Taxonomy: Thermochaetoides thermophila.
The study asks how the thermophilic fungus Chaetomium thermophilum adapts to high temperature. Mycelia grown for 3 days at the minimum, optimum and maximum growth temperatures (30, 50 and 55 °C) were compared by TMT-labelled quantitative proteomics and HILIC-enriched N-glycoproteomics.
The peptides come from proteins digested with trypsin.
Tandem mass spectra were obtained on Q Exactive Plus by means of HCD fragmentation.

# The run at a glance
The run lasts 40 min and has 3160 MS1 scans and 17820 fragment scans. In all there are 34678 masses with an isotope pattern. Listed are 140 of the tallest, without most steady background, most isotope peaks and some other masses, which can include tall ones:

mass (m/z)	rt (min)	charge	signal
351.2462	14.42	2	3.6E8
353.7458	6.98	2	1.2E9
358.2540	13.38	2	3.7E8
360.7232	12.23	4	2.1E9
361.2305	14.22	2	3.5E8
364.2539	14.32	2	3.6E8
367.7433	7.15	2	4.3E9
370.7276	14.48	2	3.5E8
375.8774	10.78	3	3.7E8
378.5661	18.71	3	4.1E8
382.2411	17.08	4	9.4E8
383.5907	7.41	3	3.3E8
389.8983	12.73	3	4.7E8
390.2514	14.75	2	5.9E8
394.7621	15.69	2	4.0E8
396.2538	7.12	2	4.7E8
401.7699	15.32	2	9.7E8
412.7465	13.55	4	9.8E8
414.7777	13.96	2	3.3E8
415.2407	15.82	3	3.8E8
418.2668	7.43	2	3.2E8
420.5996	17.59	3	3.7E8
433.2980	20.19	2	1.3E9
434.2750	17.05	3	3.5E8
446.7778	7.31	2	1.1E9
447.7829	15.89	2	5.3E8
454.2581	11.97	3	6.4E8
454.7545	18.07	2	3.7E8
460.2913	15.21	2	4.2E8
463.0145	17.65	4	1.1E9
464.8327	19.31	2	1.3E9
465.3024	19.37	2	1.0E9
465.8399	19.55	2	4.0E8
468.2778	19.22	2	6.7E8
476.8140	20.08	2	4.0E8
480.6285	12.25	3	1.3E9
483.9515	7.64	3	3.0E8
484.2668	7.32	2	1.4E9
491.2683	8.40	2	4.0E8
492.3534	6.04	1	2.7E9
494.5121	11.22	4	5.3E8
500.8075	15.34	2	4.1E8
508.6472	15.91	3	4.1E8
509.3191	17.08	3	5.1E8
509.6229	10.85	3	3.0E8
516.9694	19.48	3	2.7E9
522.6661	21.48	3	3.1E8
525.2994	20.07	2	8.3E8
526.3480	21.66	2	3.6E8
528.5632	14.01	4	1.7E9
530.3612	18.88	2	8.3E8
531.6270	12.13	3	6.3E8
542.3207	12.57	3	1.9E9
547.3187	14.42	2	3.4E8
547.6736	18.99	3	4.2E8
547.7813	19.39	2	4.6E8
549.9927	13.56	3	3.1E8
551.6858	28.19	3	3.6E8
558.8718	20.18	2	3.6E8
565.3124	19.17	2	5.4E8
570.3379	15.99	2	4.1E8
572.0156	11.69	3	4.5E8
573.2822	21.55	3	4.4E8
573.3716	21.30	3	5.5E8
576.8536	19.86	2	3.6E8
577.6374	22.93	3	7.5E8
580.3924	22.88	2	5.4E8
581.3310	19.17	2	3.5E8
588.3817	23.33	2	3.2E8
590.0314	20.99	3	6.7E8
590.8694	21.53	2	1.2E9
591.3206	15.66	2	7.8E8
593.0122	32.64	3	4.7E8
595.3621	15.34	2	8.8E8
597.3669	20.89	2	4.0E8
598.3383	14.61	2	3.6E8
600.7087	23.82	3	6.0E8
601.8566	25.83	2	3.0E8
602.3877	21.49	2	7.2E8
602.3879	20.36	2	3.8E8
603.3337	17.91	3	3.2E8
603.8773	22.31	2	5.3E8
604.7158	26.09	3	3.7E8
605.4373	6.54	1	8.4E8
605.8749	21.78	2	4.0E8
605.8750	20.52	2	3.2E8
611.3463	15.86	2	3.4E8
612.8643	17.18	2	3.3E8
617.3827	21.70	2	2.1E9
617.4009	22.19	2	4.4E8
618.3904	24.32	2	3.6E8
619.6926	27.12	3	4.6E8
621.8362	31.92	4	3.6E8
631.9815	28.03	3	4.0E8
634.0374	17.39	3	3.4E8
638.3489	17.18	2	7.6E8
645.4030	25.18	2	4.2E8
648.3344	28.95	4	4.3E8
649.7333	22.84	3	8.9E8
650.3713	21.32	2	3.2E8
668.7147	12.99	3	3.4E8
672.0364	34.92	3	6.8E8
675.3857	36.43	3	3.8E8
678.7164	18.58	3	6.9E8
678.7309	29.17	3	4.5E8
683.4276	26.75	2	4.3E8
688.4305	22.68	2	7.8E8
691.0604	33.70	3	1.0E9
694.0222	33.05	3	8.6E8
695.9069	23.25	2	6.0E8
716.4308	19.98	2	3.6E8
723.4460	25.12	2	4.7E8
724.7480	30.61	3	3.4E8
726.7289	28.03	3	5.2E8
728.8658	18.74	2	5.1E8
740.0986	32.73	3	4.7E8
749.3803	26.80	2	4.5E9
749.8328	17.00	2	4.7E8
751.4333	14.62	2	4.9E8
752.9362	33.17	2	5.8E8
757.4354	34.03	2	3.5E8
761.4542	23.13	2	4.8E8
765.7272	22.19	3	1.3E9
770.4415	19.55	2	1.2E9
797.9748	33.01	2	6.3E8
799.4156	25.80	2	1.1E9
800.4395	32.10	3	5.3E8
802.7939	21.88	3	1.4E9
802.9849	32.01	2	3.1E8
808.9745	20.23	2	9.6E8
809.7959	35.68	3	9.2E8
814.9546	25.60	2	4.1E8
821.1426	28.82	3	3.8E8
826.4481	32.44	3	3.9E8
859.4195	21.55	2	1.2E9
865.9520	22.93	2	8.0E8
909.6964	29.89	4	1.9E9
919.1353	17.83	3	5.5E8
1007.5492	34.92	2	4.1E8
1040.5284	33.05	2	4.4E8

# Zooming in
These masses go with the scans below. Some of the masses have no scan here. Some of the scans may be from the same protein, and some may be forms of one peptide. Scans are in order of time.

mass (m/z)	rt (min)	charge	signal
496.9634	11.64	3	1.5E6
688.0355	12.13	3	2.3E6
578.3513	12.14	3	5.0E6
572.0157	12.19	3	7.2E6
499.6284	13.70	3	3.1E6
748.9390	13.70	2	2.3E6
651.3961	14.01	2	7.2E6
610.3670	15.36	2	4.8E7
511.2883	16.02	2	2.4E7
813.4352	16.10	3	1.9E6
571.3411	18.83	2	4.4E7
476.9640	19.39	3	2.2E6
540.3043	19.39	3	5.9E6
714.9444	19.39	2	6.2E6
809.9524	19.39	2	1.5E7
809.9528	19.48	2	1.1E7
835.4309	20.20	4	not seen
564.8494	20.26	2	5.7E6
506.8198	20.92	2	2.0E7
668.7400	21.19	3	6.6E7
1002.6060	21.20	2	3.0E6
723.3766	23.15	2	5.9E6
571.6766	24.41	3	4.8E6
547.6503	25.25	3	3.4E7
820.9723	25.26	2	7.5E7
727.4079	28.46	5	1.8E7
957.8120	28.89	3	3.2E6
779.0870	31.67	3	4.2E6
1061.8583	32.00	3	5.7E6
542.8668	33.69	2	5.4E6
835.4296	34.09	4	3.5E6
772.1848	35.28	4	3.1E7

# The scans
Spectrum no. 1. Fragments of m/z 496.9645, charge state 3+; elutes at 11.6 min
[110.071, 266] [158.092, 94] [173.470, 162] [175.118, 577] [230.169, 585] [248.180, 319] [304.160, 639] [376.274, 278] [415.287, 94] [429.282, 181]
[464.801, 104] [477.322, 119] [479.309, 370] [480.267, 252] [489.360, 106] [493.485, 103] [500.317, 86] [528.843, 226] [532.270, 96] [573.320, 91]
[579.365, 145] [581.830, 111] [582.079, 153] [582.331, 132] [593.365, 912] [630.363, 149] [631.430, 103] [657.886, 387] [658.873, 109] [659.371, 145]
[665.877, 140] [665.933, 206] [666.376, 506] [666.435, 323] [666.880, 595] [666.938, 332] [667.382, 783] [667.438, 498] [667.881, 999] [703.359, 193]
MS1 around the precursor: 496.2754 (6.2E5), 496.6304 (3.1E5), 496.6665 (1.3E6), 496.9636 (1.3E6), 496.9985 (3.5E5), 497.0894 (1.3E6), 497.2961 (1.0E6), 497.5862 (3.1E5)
Peptide call: [TMT6plex]-QK[TMT6plex]LEVEER [probable]
Peaks accounted for: y1 = 175.12, y2 = 304.16, y4 = 532.27, b4^2 = 479.31, b5^2 = 528.84, b6^2 = 593.37, b7^2 = 657.89, y1-NH3 = 158.09, intact tag = 230.17

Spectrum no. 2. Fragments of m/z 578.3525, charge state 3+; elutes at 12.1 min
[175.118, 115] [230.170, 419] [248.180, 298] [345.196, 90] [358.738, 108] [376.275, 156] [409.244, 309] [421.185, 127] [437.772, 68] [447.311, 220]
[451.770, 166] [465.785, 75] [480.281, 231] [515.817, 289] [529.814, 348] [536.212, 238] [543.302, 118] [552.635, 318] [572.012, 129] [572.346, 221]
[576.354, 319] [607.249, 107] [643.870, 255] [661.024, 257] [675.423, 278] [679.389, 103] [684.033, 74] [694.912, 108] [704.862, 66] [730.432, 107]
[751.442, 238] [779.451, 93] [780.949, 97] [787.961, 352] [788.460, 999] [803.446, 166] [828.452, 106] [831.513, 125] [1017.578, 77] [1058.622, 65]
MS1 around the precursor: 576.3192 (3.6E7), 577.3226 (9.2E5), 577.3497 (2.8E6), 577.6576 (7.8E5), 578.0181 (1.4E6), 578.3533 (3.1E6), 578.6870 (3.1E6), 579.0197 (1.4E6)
Peptide call: [TMT6plex]-K[TMT6plex]EGEGVVEAK[TMT6plex] [confident]
Peaks accounted for: y1 = 376.28, y2 = 447.31, y3 = 576.35, y4 = 675.42, y6 = 831.51, y8 = 1017.58, b2^2 = 358.74, b4^2 = 451.77, b5^2 = 480.28, b6 = 1058.62, b6^2 = 529.81, b8^2 = 643.87, b9^2 = 679.39, parent-H2O^3 = 572.35, intact tag = 230.17

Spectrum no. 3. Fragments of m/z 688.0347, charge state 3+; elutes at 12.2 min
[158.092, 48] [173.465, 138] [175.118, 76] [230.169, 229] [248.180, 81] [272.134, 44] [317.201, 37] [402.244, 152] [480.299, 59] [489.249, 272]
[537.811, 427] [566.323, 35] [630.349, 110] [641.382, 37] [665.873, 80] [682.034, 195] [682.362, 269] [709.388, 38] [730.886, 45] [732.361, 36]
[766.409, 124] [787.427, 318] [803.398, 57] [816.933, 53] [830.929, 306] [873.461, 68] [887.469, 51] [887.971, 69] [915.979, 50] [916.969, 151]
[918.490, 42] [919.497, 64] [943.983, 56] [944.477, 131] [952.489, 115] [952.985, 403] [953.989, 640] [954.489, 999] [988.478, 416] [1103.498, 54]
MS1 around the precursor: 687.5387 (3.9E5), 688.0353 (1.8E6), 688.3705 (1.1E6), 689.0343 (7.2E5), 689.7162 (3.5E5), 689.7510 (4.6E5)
Peptide call: [TMT6plex]-SGDLK[TMT6plex]DGQASNEIGGR [confident]
Peaks accounted for: y1 = 175.12, y4 = 402.24, y7 = 732.36, y8 = 803.40, y10 = 988.48, y11 = 1103.50, y12^2 = 730.89, y13^2 = 787.43, b1 = 317.20, b3 = 489.25, b5^2 = 480.30, b6^2 = 537.81, b7^2 = 566.32, b8^2 = 630.35, b9^2 = 665.87, b10^2 = 709.39, b11^2 = 766.41, b12^2 = 830.93, b13^2 = 887.47, b14^2 = 915.98, y1-NH3 = 158.09, y3-NH3 = 272.13, parent-H2O^3 = 682.03, parent-NH3^3 = 682.36, intact tag = 230.17, b13^2 isotope = 887.97

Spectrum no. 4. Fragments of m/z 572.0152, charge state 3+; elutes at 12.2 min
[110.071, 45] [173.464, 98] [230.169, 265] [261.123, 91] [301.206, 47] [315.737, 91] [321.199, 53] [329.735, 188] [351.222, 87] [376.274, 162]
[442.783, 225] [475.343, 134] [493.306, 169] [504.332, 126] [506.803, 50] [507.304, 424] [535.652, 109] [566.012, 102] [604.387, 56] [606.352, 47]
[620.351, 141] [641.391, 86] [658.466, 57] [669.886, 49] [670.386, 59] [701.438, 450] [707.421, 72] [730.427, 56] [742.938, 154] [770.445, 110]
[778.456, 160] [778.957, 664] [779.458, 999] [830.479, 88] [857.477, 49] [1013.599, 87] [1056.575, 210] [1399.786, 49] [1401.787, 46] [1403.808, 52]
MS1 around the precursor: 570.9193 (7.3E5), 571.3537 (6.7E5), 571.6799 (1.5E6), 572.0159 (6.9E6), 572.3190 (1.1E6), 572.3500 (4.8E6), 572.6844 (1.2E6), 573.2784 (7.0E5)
Peptide call: [TMT6plex]-AK[TMT6plex]PEEPEVK[TMT6plex] [confident]
Peaks accounted for: y1 = 376.27, y2 = 475.34, y3 = 604.39, y4 = 701.44, y4^2 = 351.22, y5 = 830.48, y7 = 1056.58, y8^2 = 707.42, b1 = 301.21, b2 = 658.47, b2^2 = 329.74, b4^2 = 442.78, b5 = 1013.60, b5^2 = 507.30, b7^2 = 620.35, b8^2 = 669.89, parent-H2O^3 = 566.01, intact tag = 230.17, b8^2 isotope = 670.39

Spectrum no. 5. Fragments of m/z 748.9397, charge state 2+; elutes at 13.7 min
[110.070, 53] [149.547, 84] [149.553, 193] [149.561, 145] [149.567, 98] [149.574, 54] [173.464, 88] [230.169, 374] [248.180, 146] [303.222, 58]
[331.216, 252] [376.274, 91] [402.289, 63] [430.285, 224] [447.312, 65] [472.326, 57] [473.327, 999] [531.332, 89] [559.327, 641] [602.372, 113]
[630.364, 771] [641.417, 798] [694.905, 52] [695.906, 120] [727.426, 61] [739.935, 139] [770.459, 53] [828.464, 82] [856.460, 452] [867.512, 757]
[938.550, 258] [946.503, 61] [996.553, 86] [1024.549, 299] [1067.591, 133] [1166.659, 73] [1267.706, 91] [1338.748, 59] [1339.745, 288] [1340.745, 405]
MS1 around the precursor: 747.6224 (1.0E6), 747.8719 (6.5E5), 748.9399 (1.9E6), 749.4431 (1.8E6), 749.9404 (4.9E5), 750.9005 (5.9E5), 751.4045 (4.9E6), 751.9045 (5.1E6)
Peptide call: [TMT6plex]-TVEAPEPAPK[TMT6plex] [confident]
Peaks accounted for: y1 = 376.27, y2 = 473.33, y4 = 641.42, y5 = 770.46, y6 = 867.51, y7 = 938.55, y8 = 1067.59, y9 = 1166.66, b1 = 331.22, b2 = 430.29, b3 = 559.33, b4 = 630.36, b6 = 856.46, b8 = 1024.55, a1 = 303.22, a2 = 402.29, a3 = 531.33, a4 = 602.37, a6 = 828.46, a8 = 996.55, parent-H2O^2 = 739.94, intact tag = 230.17

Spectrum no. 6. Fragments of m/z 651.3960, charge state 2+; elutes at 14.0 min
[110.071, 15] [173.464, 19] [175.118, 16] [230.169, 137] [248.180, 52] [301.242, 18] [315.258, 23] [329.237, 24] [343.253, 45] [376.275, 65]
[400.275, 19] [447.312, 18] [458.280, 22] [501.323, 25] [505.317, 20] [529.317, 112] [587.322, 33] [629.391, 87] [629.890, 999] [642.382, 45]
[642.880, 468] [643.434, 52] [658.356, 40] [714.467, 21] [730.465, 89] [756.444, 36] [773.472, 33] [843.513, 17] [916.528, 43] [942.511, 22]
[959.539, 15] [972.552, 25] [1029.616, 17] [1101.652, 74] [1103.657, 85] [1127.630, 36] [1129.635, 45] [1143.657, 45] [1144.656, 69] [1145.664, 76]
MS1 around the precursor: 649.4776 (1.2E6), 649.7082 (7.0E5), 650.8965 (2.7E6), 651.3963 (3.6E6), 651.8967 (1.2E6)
Peptide call: [TMT6plex]-VEEAPVAK[TMT6plex] selected as M+1 [probable]
Peaks accounted for: y1 = 376.28, y2 = 447.31, y4 = 643.43, y5 = 714.47, y6 = 843.51, y7 = 972.55, b1 = 329.24, b2 = 458.28, b3 = 587.32, b4 = 658.36, a1 = 301.24, parent-NH3^2 = 642.38, intact tag = 230.17, parent-NH3^2 isotope = 642.88

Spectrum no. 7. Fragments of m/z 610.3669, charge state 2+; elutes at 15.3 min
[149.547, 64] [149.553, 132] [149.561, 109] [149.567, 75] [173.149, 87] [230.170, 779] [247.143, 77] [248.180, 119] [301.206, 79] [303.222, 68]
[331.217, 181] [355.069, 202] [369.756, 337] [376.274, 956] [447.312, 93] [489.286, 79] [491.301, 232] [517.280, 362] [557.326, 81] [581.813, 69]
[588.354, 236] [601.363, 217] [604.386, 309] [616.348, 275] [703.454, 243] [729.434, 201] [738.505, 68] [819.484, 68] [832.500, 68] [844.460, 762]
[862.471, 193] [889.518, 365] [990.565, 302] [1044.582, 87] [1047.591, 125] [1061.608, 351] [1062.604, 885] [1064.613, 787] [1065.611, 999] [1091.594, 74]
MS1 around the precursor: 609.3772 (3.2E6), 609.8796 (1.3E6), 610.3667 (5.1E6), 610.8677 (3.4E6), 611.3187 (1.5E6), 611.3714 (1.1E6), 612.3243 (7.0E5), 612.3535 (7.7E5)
Peptide call: [TMT6plex]-TGEVLDK[TMT6plex] [confident]
Peaks accounted for: y1 = 376.27, y2 = 491.30, y3 = 604.39, y4 = 703.45, y5 = 832.50, y6 = 889.52, b1 = 331.22, b3 = 517.28, b4 = 616.35, b5 = 729.43, b6 = 844.46, a1 = 303.22, a3 = 489.29, a4 = 588.35, parent-H2O^2 = 601.36, intact tag = 230.17

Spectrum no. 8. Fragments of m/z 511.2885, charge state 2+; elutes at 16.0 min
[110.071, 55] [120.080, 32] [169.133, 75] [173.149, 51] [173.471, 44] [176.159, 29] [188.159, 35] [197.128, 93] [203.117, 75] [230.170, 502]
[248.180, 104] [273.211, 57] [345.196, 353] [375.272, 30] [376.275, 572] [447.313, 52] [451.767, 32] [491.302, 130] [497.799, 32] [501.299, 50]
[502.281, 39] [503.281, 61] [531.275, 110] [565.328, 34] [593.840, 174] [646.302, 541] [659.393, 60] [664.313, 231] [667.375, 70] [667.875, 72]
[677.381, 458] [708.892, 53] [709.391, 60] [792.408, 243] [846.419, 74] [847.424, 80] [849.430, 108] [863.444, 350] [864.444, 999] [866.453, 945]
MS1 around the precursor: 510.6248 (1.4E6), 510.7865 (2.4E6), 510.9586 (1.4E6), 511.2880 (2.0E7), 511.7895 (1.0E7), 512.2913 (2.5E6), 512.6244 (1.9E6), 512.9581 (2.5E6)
Peptide call: unassigned

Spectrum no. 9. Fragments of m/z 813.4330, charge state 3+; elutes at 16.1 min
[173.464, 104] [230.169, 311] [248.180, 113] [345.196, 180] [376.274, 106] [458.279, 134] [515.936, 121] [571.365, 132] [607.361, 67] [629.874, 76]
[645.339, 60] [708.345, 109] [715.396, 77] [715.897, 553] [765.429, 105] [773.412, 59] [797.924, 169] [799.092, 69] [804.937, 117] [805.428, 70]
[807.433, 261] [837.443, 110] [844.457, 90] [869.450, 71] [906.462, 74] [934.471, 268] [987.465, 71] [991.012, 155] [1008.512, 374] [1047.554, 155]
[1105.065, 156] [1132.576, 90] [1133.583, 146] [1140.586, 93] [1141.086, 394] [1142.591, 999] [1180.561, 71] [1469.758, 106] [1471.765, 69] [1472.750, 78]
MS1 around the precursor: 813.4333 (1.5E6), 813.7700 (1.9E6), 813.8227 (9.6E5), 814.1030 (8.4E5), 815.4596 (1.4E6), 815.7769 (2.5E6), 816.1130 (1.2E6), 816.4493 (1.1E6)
Peptide call: [TMT6plex]-DLLGSEGK[TMT6plex]GDGGEGTSGSK[TMT6plex] [confident]
Peaks accounted for: y1 = 376.27, y4 = 607.36, y6 = 765.43, y9 = 1008.51, y11 = 1180.56, y13^2 = 797.92, y16^2 = 934.47, y17^2 = 991.01, y18^2 = 1047.55, b1 = 345.20, b2 = 458.28, b3 = 571.37, b6 = 844.46, b8^2 = 629.87, b10^2 = 715.90, b13^2 = 837.44, parent-H2O^3 = 807.43, intact tag = 230.17

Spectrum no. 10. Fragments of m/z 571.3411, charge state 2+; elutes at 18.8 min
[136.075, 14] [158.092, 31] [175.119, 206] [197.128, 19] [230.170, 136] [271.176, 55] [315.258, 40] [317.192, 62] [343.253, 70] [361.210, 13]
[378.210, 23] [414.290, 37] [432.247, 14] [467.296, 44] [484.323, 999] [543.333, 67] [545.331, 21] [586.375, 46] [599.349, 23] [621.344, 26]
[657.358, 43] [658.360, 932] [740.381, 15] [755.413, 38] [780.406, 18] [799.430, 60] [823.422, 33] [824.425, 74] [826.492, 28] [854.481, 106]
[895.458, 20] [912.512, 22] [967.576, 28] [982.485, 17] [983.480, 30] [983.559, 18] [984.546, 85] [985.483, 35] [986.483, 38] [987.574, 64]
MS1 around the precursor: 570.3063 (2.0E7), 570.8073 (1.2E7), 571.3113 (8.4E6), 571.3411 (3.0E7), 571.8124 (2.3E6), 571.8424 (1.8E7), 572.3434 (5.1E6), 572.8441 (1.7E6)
Peptide call: [TMT6plex]-LAEDPVLR [confident]
Peaks accounted for: y1 = 175.12, y4 = 484.32, y5 = 599.35, y7 = 799.43, b1 = 343.25, b2 = 414.29, b3 = 543.33, b4 = 658.36, b5 = 755.41, b6 = 854.48, y1-NH3 = 158.09, y2-NH3 = 271.18, y4-NH3 = 467.30, a1 = 315.26, internal PV = 197.13, intact tag = 230.17

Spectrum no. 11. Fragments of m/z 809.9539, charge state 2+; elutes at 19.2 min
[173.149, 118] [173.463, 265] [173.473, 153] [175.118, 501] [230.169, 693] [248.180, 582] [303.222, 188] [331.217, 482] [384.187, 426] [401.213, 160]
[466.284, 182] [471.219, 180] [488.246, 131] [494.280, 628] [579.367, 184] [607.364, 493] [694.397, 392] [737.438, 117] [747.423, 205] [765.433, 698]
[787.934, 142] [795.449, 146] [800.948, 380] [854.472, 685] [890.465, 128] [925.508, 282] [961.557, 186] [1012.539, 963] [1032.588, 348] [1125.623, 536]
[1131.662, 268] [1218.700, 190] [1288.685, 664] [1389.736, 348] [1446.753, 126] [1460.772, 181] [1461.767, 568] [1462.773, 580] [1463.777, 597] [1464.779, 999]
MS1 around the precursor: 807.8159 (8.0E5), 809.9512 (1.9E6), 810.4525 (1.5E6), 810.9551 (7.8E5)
Peptide call: [TMT6plex]-TYISAPVAVSPER [confident]
Peaks accounted for: y1 = 175.12, y3 = 401.21, y4 = 488.25, y8 = 854.47, y9 = 925.51, y10 = 1012.54, y11 = 1125.62, y12 = 1288.69, b1 = 331.22, b2 = 494.28, b3 = 607.36, b4 = 694.40, b5 = 765.43, b7 = 961.56, b8 = 1032.59, b9 = 1131.66, b10 = 1218.70, y3-NH3 = 384.19, y4-NH3 = 471.22, b5-H2O = 747.42, a1 = 303.22, a2 = 466.28, a3 = 579.37, a5 = 737.44, parent-H2O^2 = 800.95, intact tag = 230.17

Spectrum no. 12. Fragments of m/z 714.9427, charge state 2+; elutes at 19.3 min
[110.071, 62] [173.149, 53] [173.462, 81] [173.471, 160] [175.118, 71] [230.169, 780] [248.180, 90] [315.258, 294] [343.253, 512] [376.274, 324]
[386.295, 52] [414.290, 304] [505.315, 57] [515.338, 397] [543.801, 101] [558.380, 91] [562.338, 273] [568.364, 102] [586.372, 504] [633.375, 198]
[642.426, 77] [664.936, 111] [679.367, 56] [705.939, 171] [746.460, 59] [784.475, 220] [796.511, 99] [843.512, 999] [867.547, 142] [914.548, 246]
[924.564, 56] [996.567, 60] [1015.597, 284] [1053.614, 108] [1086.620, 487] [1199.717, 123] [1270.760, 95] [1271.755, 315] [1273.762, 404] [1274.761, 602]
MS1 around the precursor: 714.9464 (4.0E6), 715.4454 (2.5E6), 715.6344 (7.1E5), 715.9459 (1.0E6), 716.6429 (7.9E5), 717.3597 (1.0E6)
Peptide call: [TMT6plex]-LATAPLAGEK[TMT6plex] [confident]
Peaks accounted for: y1 = 376.27, y2 = 505.32, y3 = 562.34, y4 = 633.38, y5 = 746.46, y6 = 843.51, y7 = 914.55, y8 = 1015.60, b1 = 343.25, b2 = 414.29, b3 = 515.34, b4 = 586.37, b6 = 796.51, b7 = 867.55, b8 = 924.56, b9 = 1053.61, b4-H2O = 568.36, a1 = 315.26, a2 = 386.30, a4 = 558.38, parent-H2O^2 = 705.94, intact tag = 230.17

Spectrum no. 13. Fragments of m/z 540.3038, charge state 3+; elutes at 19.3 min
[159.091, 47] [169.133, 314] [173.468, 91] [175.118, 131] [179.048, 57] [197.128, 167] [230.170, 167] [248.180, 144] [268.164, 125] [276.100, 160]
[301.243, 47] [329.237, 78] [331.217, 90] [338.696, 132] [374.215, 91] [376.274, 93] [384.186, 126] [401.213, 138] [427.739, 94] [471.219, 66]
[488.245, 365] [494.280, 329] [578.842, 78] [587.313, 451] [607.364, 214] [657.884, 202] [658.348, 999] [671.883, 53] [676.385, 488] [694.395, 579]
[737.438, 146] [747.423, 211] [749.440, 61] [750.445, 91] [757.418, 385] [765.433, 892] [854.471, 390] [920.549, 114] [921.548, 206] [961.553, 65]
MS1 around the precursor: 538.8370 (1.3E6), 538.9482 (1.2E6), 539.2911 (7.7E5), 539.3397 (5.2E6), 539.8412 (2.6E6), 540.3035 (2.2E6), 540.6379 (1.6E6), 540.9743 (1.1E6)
Same neutral mass as scan 11, at another charge and at about the same time. The peaks in common include scan 11's b3, b4, b5, b7, y1, y3, y4 and y8.
Peptide call: [TMT6plex]-TYISAPVAVSPER [confident]
Peaks accounted for: y1 = 175.12, y3 = 401.21, y4 = 488.25, y5 = 587.31, y6 = 658.35, y7 = 757.42, y8 = 854.47, y8^2 = 427.74, b1 = 331.22, b2 = 494.28, b3 = 607.36, b4 = 694.40, b5 = 765.43, b7 = 961.55, y3-NH3 = 384.19, y4-NH3 = 471.22, b4-H2O = 676.39, b5-H2O = 747.42, a5 = 737.44, internal PV-CO = 169.13, internal PV = 197.13, internal APV = 268.16, intact tag = 230.17

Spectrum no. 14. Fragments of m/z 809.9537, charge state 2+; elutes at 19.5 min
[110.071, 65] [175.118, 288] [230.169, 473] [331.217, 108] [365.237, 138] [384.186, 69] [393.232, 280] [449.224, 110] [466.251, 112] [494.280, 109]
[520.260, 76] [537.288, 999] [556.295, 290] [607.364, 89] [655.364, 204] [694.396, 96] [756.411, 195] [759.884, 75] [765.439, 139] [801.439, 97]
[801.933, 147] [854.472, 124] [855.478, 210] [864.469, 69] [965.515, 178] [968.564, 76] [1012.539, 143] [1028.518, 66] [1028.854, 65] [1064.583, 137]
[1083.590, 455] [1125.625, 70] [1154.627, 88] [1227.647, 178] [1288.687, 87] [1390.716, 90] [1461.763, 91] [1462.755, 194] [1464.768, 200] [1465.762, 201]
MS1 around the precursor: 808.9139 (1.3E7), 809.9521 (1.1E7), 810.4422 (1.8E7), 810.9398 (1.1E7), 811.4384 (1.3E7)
The same precursor as scan 11 and at about the same time. Shared peaks include that scan's b3, b4, b5, y1, y8, y10, y11 and y12.
Peptide call: [TMT6plex]-TYISAPVAVSPER [confident]
Peaks accounted for: y1 = 175.12, y8 = 854.47, y10 = 1012.54, y11 = 1125.63, y12 = 1288.69, b1 = 331.22, b2 = 494.28, b3 = 607.36, b4 = 694.40, b5 = 765.44, y3-NH3 = 384.19, parent-NH3^2 = 801.44, intact tag = 230.17

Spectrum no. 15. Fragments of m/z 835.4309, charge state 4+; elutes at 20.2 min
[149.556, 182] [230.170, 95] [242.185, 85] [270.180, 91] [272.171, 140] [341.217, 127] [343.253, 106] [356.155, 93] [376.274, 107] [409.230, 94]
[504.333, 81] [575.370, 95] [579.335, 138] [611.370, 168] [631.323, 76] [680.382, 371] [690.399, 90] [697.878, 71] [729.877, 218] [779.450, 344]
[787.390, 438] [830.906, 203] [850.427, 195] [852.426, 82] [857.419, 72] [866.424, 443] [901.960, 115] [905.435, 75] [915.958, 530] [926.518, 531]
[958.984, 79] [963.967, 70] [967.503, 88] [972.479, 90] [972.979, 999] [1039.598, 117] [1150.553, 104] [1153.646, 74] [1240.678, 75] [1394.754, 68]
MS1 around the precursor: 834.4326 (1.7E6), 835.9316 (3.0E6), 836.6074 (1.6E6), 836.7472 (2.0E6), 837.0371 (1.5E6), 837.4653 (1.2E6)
Peptide call: [TMT6plex]-SENAPK[TMT6plex]EEDN[Deamidated]SAVNPGSNLFVTGIHPR [confident]
Peaks accounted for: y2 = 272.17, y3 = 409.23, y5 = 579.34, y6 = 680.38, y7 = 779.45, y8 = 926.52, y9 = 1039.60, y10 = 1153.65, y11 = 1240.68, y13 = 1394.75, y13^2 = 697.88, b4 = 631.32, b9^2 = 729.88, b10^2 = 787.39, b11^2 = 830.91, b12^2 = 866.42, b13^2 = 915.96, b14^2 = 972.98, b18^2 = 1150.55, b12-H2O^2 = 857.42, b14-H2O^2 = 963.97, internal NPGS = 356.16, intact tag = 230.17

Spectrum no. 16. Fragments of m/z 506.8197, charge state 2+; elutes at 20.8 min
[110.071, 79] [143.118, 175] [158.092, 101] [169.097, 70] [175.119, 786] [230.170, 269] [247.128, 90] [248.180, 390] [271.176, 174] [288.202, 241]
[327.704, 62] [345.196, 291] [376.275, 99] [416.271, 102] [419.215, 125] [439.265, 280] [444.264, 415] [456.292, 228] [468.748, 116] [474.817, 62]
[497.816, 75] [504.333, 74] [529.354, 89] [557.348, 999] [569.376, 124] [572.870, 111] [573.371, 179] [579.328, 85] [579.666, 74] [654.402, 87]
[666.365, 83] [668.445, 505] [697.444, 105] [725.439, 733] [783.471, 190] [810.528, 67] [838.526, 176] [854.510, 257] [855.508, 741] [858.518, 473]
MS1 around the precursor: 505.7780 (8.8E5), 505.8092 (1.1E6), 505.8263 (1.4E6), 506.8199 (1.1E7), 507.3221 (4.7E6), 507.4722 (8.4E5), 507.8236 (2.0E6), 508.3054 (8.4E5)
Peptide call: [TMT6plex]-DVIPALR [confident]
Peaks accounted for: y1 = 175.12, y2 = 288.20, y4 = 456.29, y5 = 569.38, y6 = 668.45, b1 = 345.20, b2 = 444.26, b3 = 557.35, b4 = 654.40, b5 = 725.44, b6 = 838.53, y1-NH3 = 158.09, y2-NH3 = 271.18, y4-NH3 = 439.27, a2 = 416.27, a3 = 529.35, a5 = 697.44, a6 = 810.53, parent-H2O^2 = 497.82, internal PA = 169.10, intact tag = 230.17

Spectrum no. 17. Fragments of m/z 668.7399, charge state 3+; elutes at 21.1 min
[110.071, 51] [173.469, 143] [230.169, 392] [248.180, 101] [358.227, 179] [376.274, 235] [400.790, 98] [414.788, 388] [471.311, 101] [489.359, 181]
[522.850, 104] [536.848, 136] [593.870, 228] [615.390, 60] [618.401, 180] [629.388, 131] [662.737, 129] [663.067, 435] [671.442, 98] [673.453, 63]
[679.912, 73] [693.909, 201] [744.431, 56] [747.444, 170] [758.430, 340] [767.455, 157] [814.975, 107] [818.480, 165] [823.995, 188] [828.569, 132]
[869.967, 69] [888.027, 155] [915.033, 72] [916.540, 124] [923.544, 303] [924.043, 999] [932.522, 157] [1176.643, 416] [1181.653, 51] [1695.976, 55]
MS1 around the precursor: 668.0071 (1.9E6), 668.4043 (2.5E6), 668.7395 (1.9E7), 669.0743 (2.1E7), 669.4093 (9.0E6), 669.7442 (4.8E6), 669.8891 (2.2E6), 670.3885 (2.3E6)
Peptide call: [TMT6plex]-QLK[TMT6plex]PFNAEEIK[TMT6plex] [confident]
Peaks accounted for: y1 = 376.27, y2 = 489.36, y3 = 618.40, y4 = 747.44, y5 = 818.48, y6 = 932.52, y8 = 1176.64, y9^2 = 767.46, y10^2 = 824.00, b1 = 358.23, b2 = 471.31, b3 = 828.57, b3^2 = 414.79, b5^2 = 536.85, b6^2 = 593.87, b7^2 = 629.39, b8^2 = 693.91, b9^2 = 758.43, b10^2 = 814.98, parent-H2O^3 = 662.74, parent-NH3^3 = 663.07, intact tag = 230.17

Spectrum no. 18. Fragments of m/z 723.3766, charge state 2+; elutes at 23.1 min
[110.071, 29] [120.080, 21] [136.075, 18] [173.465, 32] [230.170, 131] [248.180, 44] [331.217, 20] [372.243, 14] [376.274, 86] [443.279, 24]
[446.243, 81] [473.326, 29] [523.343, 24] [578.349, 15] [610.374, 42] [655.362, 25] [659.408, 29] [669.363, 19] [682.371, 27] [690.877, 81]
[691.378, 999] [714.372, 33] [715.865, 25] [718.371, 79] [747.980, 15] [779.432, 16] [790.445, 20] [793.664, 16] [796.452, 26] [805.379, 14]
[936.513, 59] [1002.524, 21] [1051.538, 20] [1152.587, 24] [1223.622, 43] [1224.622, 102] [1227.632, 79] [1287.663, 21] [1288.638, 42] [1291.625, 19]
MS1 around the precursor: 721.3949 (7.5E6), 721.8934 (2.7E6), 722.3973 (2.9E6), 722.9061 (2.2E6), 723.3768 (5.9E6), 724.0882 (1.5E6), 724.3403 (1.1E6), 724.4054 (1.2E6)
Peptide call: [TMT6plex]-TDGM[Oxidation]WSFK[TMT6plex] [probable]
Peaks accounted for: y1 = 376.27, y2 = 523.34, y3 = 610.37, y4 = 796.45, b1 = 331.22, b2 = 446.24, y4-NH3 = 779.43, y6-CH4SO = 936.51, y7-CH4SO = 1051.54, parent-CH4SO^2 = 691.38, parent-H2O^2 = 714.37, imm F = 120.08, intact tag = 230.17

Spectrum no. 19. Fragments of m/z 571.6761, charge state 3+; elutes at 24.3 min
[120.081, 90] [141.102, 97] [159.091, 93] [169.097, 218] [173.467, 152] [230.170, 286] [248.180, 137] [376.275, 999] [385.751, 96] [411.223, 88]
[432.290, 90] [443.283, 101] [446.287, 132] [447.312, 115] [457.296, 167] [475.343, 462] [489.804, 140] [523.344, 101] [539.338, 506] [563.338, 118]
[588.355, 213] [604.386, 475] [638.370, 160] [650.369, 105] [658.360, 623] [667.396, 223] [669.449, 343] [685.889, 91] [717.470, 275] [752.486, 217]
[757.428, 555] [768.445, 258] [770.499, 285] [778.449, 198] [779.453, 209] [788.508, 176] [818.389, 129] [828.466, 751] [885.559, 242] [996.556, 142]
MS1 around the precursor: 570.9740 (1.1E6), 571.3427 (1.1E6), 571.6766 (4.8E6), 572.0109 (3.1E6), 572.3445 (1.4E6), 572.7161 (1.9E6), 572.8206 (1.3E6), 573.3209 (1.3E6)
Peptide call: [TMT6plex]-VEAEVAPALEVK[TMT6plex] [confident]
Peaks accounted for: y1 = 376.28, y2 = 475.34, y3 = 604.39, y4 = 717.47, y5 = 788.51, y6 = 885.56, y6^2 = 443.28, b4 = 658.36, b5 = 757.43, b6 = 828.47, b8 = 996.56, y5-H2O = 770.50, y5-H2O^2 = 385.75, internal AP-CO = 141.10, internal AP = 169.10, internal PALE = 411.22, intact tag = 230.17

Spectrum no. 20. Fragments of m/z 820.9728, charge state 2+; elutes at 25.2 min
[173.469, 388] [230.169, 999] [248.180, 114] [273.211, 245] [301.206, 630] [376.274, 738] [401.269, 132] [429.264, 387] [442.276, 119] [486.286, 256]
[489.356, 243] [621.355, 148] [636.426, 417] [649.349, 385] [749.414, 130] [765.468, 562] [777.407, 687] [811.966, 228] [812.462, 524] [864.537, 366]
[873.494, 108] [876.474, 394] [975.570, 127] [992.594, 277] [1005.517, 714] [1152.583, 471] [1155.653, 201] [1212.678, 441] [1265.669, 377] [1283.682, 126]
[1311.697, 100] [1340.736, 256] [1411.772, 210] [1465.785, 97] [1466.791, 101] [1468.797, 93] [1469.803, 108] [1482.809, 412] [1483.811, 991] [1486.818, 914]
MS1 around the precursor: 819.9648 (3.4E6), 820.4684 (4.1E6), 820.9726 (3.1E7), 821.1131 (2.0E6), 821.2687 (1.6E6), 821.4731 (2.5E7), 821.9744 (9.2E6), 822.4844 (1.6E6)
Peptide call: [TMT6plex]-AQGYQVEFLK[TMT6plex] [confident]
Peaks accounted for: y1 = 376.27, y2 = 489.36, y3 = 636.43, y4 = 765.47, y5 = 864.54, y6 = 992.59, y7 = 1155.65, y8 = 1212.68, y9 = 1340.74, b1 = 301.21, b2 = 429.26, b3 = 486.29, b4 = 649.35, b5 = 777.41, b6 = 876.47, b7 = 1005.52, b8 = 1152.58, b9 = 1265.67, y6-NH3 = 975.57, a1 = 273.21, a2 = 401.27, a4 = 621.36, a5 = 749.41, parent-H2O^2 = 811.97, parent-NH3^2 = 812.46, intact tag = 230.17

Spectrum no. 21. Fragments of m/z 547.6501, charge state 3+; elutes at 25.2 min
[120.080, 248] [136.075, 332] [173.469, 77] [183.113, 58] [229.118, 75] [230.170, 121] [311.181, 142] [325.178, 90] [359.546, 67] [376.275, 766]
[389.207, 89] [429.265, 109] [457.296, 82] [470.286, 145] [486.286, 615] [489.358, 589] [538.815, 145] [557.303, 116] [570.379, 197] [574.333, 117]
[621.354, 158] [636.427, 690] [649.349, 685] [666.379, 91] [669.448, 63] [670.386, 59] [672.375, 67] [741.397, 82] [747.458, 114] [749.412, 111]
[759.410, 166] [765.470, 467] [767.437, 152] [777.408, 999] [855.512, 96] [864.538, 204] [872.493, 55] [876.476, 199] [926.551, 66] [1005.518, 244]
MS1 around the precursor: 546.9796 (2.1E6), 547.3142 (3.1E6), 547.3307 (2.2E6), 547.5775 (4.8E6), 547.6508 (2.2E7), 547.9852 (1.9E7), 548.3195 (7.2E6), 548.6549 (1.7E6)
Same neutral mass as scan 20, at another charge and at about the same time. Recurring here: that scan's b5, b6, b7, y1, y2, y3, y4 and y5.
Peptide call: [TMT6plex]-AQGYQVEFLK[TMT6plex] [confident]
Peaks accounted for: y1 = 376.28, y2 = 489.36, y3 = 636.43, y4 = 765.47, y5 = 864.54, b2 = 429.27, b3 = 486.29, b4 = 649.35, b5 = 777.41, b6 = 876.48, b7 = 1005.52, y4-H2O = 747.46, a4 = 621.35, a5 = 749.41, internal VE = 229.12, imm F = 120.08, imm Y = 136.08, intact tag = 230.17

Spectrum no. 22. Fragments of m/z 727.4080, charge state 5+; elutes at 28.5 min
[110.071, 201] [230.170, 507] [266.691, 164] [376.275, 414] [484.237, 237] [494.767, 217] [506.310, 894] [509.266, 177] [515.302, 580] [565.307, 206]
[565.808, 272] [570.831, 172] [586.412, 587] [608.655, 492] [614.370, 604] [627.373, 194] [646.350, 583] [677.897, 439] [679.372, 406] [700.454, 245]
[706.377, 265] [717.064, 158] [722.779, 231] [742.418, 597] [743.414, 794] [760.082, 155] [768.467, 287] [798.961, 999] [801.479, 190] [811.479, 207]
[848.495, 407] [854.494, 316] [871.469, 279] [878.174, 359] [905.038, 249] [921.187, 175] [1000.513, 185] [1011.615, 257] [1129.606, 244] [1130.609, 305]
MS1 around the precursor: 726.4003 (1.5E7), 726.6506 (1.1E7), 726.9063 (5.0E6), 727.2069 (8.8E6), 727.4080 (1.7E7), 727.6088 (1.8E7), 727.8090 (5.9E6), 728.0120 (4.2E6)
Peptide call: [TMT6plex]-IGDVEQEAEEHK[TMT6plex]LVLETLEPLPGDRK[TMT6plex] selected as M+1 [confident]
Peaks accounted for: y1 = 376.28, y2^2 = 266.69, y5 = 801.48, y7 = 1011.62, y7^2 = 506.31, y8^2 = 570.83, y9^2 = 627.37, y10^2 = 677.90, y11^2 = 742.42, y12^2 = 798.96, y13^2 = 848.50, y14^2 = 905.04, y15^3 = 722.78, y16^3 = 768.47, y17^3 = 811.48, y18^3 = 854.49, y19^3 = 878.17, y20^3 = 921.19, b3 = 515.30, b4 = 614.37, b5 = 743.41, b6 = 871.47, b7 = 1000.51, b12^3 = 608.66, b13^3 = 646.35, b14^3 = 679.37, b15^3 = 717.06, b16^3 = 760.08, b16-H2O^2 = 1130.61, imm H = 110.07, intact tag = 230.17

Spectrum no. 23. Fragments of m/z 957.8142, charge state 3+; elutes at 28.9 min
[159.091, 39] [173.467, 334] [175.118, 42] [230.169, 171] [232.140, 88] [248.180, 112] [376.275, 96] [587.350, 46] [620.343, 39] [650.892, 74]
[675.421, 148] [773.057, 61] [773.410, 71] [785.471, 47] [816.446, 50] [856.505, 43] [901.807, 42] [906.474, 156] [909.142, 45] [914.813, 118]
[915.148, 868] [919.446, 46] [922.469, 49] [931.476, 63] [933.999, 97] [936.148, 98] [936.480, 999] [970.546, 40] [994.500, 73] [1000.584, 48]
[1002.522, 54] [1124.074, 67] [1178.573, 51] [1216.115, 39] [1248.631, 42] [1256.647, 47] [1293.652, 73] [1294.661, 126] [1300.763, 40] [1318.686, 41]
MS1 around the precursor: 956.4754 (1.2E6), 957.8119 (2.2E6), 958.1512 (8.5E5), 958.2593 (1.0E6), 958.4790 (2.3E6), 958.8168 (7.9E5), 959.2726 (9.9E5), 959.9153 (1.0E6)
Peptide call: [TMT6plex]-M[Oxidation]M[Oxidation]TSEQAEAAMEGLK[TMT6plex]GEIIEGR [likely]; else [TMT6plex]-M[Oxidation]MTSEQAEAAM[Oxidation]EGLK[TMT6plex]GEIIEGR [unlikely]
The peaks do not settle the modification site.
Peaks accounted for under the best match: y1 = 175.12, y2 = 232.14, y5 = 587.35, y7 = 773.41, y10 = 1300.76, y10^2 = 650.89, y13^2 = 816.45, y19^2 = 1124.07, parent-CH4SO^3 = 936.48, intact tag = 230.17

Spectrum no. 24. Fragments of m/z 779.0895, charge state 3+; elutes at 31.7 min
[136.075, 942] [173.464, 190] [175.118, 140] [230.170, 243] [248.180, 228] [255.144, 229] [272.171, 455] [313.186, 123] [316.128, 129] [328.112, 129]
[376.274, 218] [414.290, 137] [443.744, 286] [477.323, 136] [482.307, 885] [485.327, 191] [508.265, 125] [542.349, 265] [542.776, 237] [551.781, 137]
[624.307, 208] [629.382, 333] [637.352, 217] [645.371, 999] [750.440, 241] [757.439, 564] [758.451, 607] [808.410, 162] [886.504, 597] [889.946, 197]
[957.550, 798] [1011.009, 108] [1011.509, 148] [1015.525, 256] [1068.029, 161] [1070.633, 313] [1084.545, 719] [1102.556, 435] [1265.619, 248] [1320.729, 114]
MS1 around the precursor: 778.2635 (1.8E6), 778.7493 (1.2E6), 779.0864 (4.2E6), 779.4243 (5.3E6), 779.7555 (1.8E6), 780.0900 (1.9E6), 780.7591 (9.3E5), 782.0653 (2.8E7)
Peptide call: [TMT6plex]-LAAGSQEESYLAQLYPIPR [confident]
Peaks accounted for: y1 = 175.12, y2 = 272.17, y4 = 482.31, y5 = 645.37, y6 = 758.45, y7 = 886.50, y8 = 957.55, y9 = 1070.63, y11 = 1320.73, b2 = 414.29, b3 = 485.33, b4 = 542.35, b5 = 629.38, b6 = 757.44, b8 = 1015.53, b9 = 1102.56, b10 = 1265.62, y2-NH3 = 255.14, b9-H2O = 1084.55, internal LAQ = 313.19, imm Y = 136.08, intact tag = 230.17

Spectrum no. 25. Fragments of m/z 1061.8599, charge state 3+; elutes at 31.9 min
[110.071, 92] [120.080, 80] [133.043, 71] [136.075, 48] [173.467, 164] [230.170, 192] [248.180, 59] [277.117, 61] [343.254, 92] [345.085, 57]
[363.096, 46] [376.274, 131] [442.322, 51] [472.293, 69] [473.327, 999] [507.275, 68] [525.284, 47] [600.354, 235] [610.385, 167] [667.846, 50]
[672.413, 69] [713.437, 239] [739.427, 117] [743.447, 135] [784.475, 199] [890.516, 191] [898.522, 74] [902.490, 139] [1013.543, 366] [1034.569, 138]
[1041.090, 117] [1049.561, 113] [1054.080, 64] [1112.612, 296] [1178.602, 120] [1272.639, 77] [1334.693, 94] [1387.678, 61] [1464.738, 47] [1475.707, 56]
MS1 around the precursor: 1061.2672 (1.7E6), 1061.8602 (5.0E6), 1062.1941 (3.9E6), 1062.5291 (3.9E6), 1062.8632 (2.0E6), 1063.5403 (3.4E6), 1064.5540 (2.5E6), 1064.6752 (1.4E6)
Peptide call: [TMT6plex]-LEQIANDVC[Carbamidomethyl]N[Deamidated]SVFEGVEFYEHPK[TMT6plex] [probable]
Peaks accounted for: y1 = 376.27, y2 = 473.33, y3 = 610.39, y4 = 739.43, y5 = 902.49, y6 = 1049.56, y6^2 = 525.28, y7 = 1178.60, y9 = 1334.69, y9^2 = 667.85, b1 = 343.25, b2 = 472.29, b3 = 600.35, b4 = 713.44, b5 = 784.48, b6 = 898.52, b7 = 1013.54, b8 = 1112.61, b9 = 1272.64, b10 = 1387.68, internal FE = 277.12, internal C[Carbamidomethyl]N[Deamidated]S-H2O = 345.09, internal C[Carbamidomethyl]N[Deamidated]S = 363.10, imm H = 110.07, imm F = 120.08, imm C(cam) = 133.04, imm Y = 136.08, intact tag = 230.17

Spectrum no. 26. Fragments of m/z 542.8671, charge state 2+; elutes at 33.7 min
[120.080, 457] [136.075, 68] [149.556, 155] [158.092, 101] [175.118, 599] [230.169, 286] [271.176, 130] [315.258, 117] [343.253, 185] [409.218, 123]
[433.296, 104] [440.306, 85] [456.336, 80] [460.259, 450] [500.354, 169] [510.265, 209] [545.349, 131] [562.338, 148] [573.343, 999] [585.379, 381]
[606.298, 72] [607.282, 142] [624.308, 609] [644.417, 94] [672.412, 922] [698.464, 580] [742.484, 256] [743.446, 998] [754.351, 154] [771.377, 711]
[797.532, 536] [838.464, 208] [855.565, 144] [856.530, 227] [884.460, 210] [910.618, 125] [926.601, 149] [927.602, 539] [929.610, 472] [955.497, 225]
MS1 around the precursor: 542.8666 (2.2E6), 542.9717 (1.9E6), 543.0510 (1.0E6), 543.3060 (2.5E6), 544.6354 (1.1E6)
Peptide call: [TMT6plex]-ILELVLR [confident]
Peaks accounted for: y1 = 175.12, y4 = 500.35, y6 = 742.48, b1 = 343.25, b2 = 456.34, b3 = 585.38, b4 = 698.46, b5 = 797.53, b6 = 910.62, y1-NH3 = 158.09, y2-NH3 = 271.18, a1 = 315.26, intact tag = 230.17

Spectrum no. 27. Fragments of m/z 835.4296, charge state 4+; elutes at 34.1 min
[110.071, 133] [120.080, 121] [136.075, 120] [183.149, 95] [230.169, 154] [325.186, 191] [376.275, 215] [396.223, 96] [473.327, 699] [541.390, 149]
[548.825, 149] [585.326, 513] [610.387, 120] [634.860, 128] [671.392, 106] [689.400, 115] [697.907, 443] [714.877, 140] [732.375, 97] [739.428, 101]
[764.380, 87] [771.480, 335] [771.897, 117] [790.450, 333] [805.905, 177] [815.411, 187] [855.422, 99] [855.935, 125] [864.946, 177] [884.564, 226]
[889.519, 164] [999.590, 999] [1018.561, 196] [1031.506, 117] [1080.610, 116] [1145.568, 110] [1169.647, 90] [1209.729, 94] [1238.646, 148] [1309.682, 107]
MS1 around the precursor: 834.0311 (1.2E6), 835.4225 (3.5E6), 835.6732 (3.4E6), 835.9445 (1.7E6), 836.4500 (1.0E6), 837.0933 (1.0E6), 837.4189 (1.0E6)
Relative to scan 25, the neutral mass is about 155.13 Da heavier. Shared peaks include scan 25's y1, y2, y3 and y4.
Peptide call: [TMT6plex]-RLEQIANDVC[Carbamidomethyl]NSVFEGVEFYEHPK[TMT6plex] [confident]
Peaks accounted for: y1 = 376.28, y2 = 473.33, y3 = 610.39, y4 = 739.43, y10^2 = 732.38, y11^2 = 805.91, b8 = 1169.65, b8^2 = 585.33, b9^2 = 634.86, b10^2 = 714.88, b11^2 = 771.90, b12^2 = 815.41, b13^2 = 864.95, b16^2 = 1031.51, b18^2 = 1145.57, b13-H2O^2 = 855.94, imm H = 110.07, imm F = 120.08, imm Y = 136.08, intact tag = 230.17

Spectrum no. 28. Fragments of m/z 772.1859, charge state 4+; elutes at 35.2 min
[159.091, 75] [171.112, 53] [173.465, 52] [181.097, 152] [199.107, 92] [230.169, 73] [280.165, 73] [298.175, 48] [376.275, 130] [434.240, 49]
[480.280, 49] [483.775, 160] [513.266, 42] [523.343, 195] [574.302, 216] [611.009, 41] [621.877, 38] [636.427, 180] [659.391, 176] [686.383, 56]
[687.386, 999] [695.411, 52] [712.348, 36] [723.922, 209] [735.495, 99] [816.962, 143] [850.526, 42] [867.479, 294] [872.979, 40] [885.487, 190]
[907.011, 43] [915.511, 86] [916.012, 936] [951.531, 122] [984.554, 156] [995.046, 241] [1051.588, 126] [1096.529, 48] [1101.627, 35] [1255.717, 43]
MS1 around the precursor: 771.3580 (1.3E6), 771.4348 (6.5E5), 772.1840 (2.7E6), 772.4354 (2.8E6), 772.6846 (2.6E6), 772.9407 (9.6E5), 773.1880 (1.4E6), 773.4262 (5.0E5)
Peptide call: unassigned

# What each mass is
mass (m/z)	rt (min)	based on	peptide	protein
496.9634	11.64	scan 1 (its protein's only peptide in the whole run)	[TMT6plex]-QK[TMT6plex]LEVEER	Sacsin/Nov domain-containing protein (G0SGU0) (rests on one peptide)
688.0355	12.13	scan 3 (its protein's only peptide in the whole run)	[TMT6plex]-SGDLK[TMT6plex]DGQASNEIGGR	Peroxisomal ATPase PEX1 (G0SCH3) (rests on one peptide)
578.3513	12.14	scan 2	[TMT6plex]-K[TMT6plex]EGEGVVEAK[TMT6plex]	Uncharacterized protein (G0SAI6)
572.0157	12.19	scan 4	[TMT6plex]-AK[TMT6plex]PEEPEVK[TMT6plex]	Uncharacterized protein (G0SDS5)
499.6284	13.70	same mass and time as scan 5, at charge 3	[TMT6plex]-TVEAPEPAPK[TMT6plex]	Uncharacterized protein (G0SDS5)
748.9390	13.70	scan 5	[TMT6plex]-TVEAPEPAPK[TMT6plex]	Uncharacterized protein (G0SDS5)
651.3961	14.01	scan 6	[TMT6plex]-VEEAPVAK[TMT6plex] selected as M+1	Uncharacterized protein (G0SDS5)
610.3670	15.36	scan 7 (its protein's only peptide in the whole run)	[TMT6plex]-TGEVLDK[TMT6plex]	Mitochondrial import inner membrane translocase subunit TIM44 (G0SC98) (rests on one peptide)
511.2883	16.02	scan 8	no label	-
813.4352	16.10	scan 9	[TMT6plex]-DLLGSEGK[TMT6plex]GDGGEGTSGSK[TMT6plex]	Eukaryotic translation initiation factor 3 subunit F (G0SDJ3)
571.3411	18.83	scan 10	[TMT6plex]-LAEDPVLR	Uncharacterized protein (G0SAI6)
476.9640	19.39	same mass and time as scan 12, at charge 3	[TMT6plex]-LATAPLAGEK[TMT6plex]	Eukaryotic translation initiation factor 3 subunit F (G0SDJ3)
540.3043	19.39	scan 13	[TMT6plex]-TYISAPVAVSPER	Eukaryotic translation initiation factor 3 subunit F (G0SDJ3)
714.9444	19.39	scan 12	[TMT6plex]-LATAPLAGEK[TMT6plex]	Eukaryotic translation initiation factor 3 subunit F (G0SDJ3)
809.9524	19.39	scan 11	[TMT6plex]-TYISAPVAVSPER	Eukaryotic translation initiation factor 3 subunit F (G0SDJ3)
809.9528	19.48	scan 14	[TMT6plex]-TYISAPVAVSPER	Eukaryotic translation initiation factor 3 subunit F (G0SDJ3)
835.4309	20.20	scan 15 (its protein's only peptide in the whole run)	[TMT6plex]-SENAPK[TMT6plex]EEDN[Deamidated]SAVNPGSNLFVTGIHPR	RRM domain-containing protein (G0SE27) (rests on one peptide)
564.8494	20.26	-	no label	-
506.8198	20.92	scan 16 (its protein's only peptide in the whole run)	[TMT6plex]-DVIPALR	Prefoldin subunit 2 (G0SBK7) (rests on one peptide)
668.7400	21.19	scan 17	[TMT6plex]-QLK[TMT6plex]PFNAEEIK[TMT6plex]	2-oxoglutarate reductase (G0S7G7)
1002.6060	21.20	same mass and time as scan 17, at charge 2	[TMT6plex]-QLK[TMT6plex]PFNAEEIK[TMT6plex]	2-oxoglutarate reductase (G0S7G7)
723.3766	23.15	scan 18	[TMT6plex]-TDGM[Oxidation]WSFK[TMT6plex]	Putative dynein light chain protein (G0S9H8)
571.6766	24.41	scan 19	[TMT6plex]-VEAEVAPALEVK[TMT6plex]	Uncharacterized protein (G0SDS5)
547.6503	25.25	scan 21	[TMT6plex]-AQGYQVEFLK[TMT6plex]	2-oxoglutarate reductase (G0S7G7)
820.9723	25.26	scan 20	[TMT6plex]-AQGYQVEFLK[TMT6plex]	2-oxoglutarate reductase (G0S7G7)
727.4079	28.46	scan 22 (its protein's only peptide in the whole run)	[TMT6plex]-IGDVEQEAEEHK[TMT6plex]LVLETLEPLPGDRK[TMT6plex] selected as M+1	Prefoldin subunit 2 (G0SBK7) (rests on one peptide)
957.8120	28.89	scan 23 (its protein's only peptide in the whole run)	[TMT6plex]-M[Oxidation]M[Oxidation]TSEQAEAAMEGLK[TMT6plex]GEIIEGR (site uncertain)	RRM domain-containing protein (G0SE27) (rests on one peptide)
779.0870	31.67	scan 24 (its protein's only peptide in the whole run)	[TMT6plex]-LAAGSQEESYLAQLYPIPR	UBX domain-containing protein 2 (G0S1C2) (rests on one peptide)
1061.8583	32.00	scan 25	[TMT6plex]-LEQIANDVC[Carbamidomethyl]N[Deamidated]SVFEGVEFYEHPK[TMT6plex]	Putative dynein light chain protein (G0S9H8)
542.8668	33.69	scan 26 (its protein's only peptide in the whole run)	[TMT6plex]-ILELVLR	Membrane-spanning ATPase-like protein (G0S654) (rests on one peptide)
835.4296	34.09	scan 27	[TMT6plex]-RLEQIANDVC[Carbamidomethyl]NSVFEGVEFYEHPK[TMT6plex]	Putative dynein light chain protein (G0S9H8)
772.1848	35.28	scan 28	no label	-

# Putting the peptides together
- Scans 2 and 10: 2 peptides of Uncharacterized protein (CTHT_0042420, G0SAI6, Chaetomium thermophilum). These scans cover residues 93-100 and 172-181 of its 762 residues.
- Scans 4, 5, 6 and 19: 4 peptides of Uncharacterized protein (CTHT_0052820, G0SDS5, Chaetomium thermophilum). These scans cover residues 3148-3159, 3282-3289, 4381-4389 and 5121-5130 of its 6883 residues.
- Scans 9, 11, 12, 13 and 14: 3 peptides of Eukaryotic translation initiation factor 3 subunit F (CTHT_0051990, G0SDJ3, Chaetomium thermophilum). These scans cover residues 163-175 and 304-332 of its 384 residues.
- Scans 15 and 23: 2 peptides of RRM domain-containing protein (CTHT_0062190, G0SE27, Chaetomium thermophilum). These scans cover residues 56-82 and 120-141 of its 344 residues.
- Scans 16 and 22: 2 peptides of Prefoldin subunit 2 (CTHT_0053930, G0SBK7, Chaetomium thermophilum). These scans cover residues 32-57 and 73-79 of its 130 residues.
- Scans 17, 20 and 21: 2 peptides of 2-oxoglutarate reductase (CTHT_0028080, G0S7G7, Chaetomium thermophilum). These scans cover residues 57-67 and 84-93 of its 475 residues.
- Scans 18, 25 and 27: 3 peptides of Putative dynein light chain protein (CTHT_0045940, G0S9H8, Chaetomium thermophilum). These scans cover residues 13-36 and 121-128 of its 147 residues.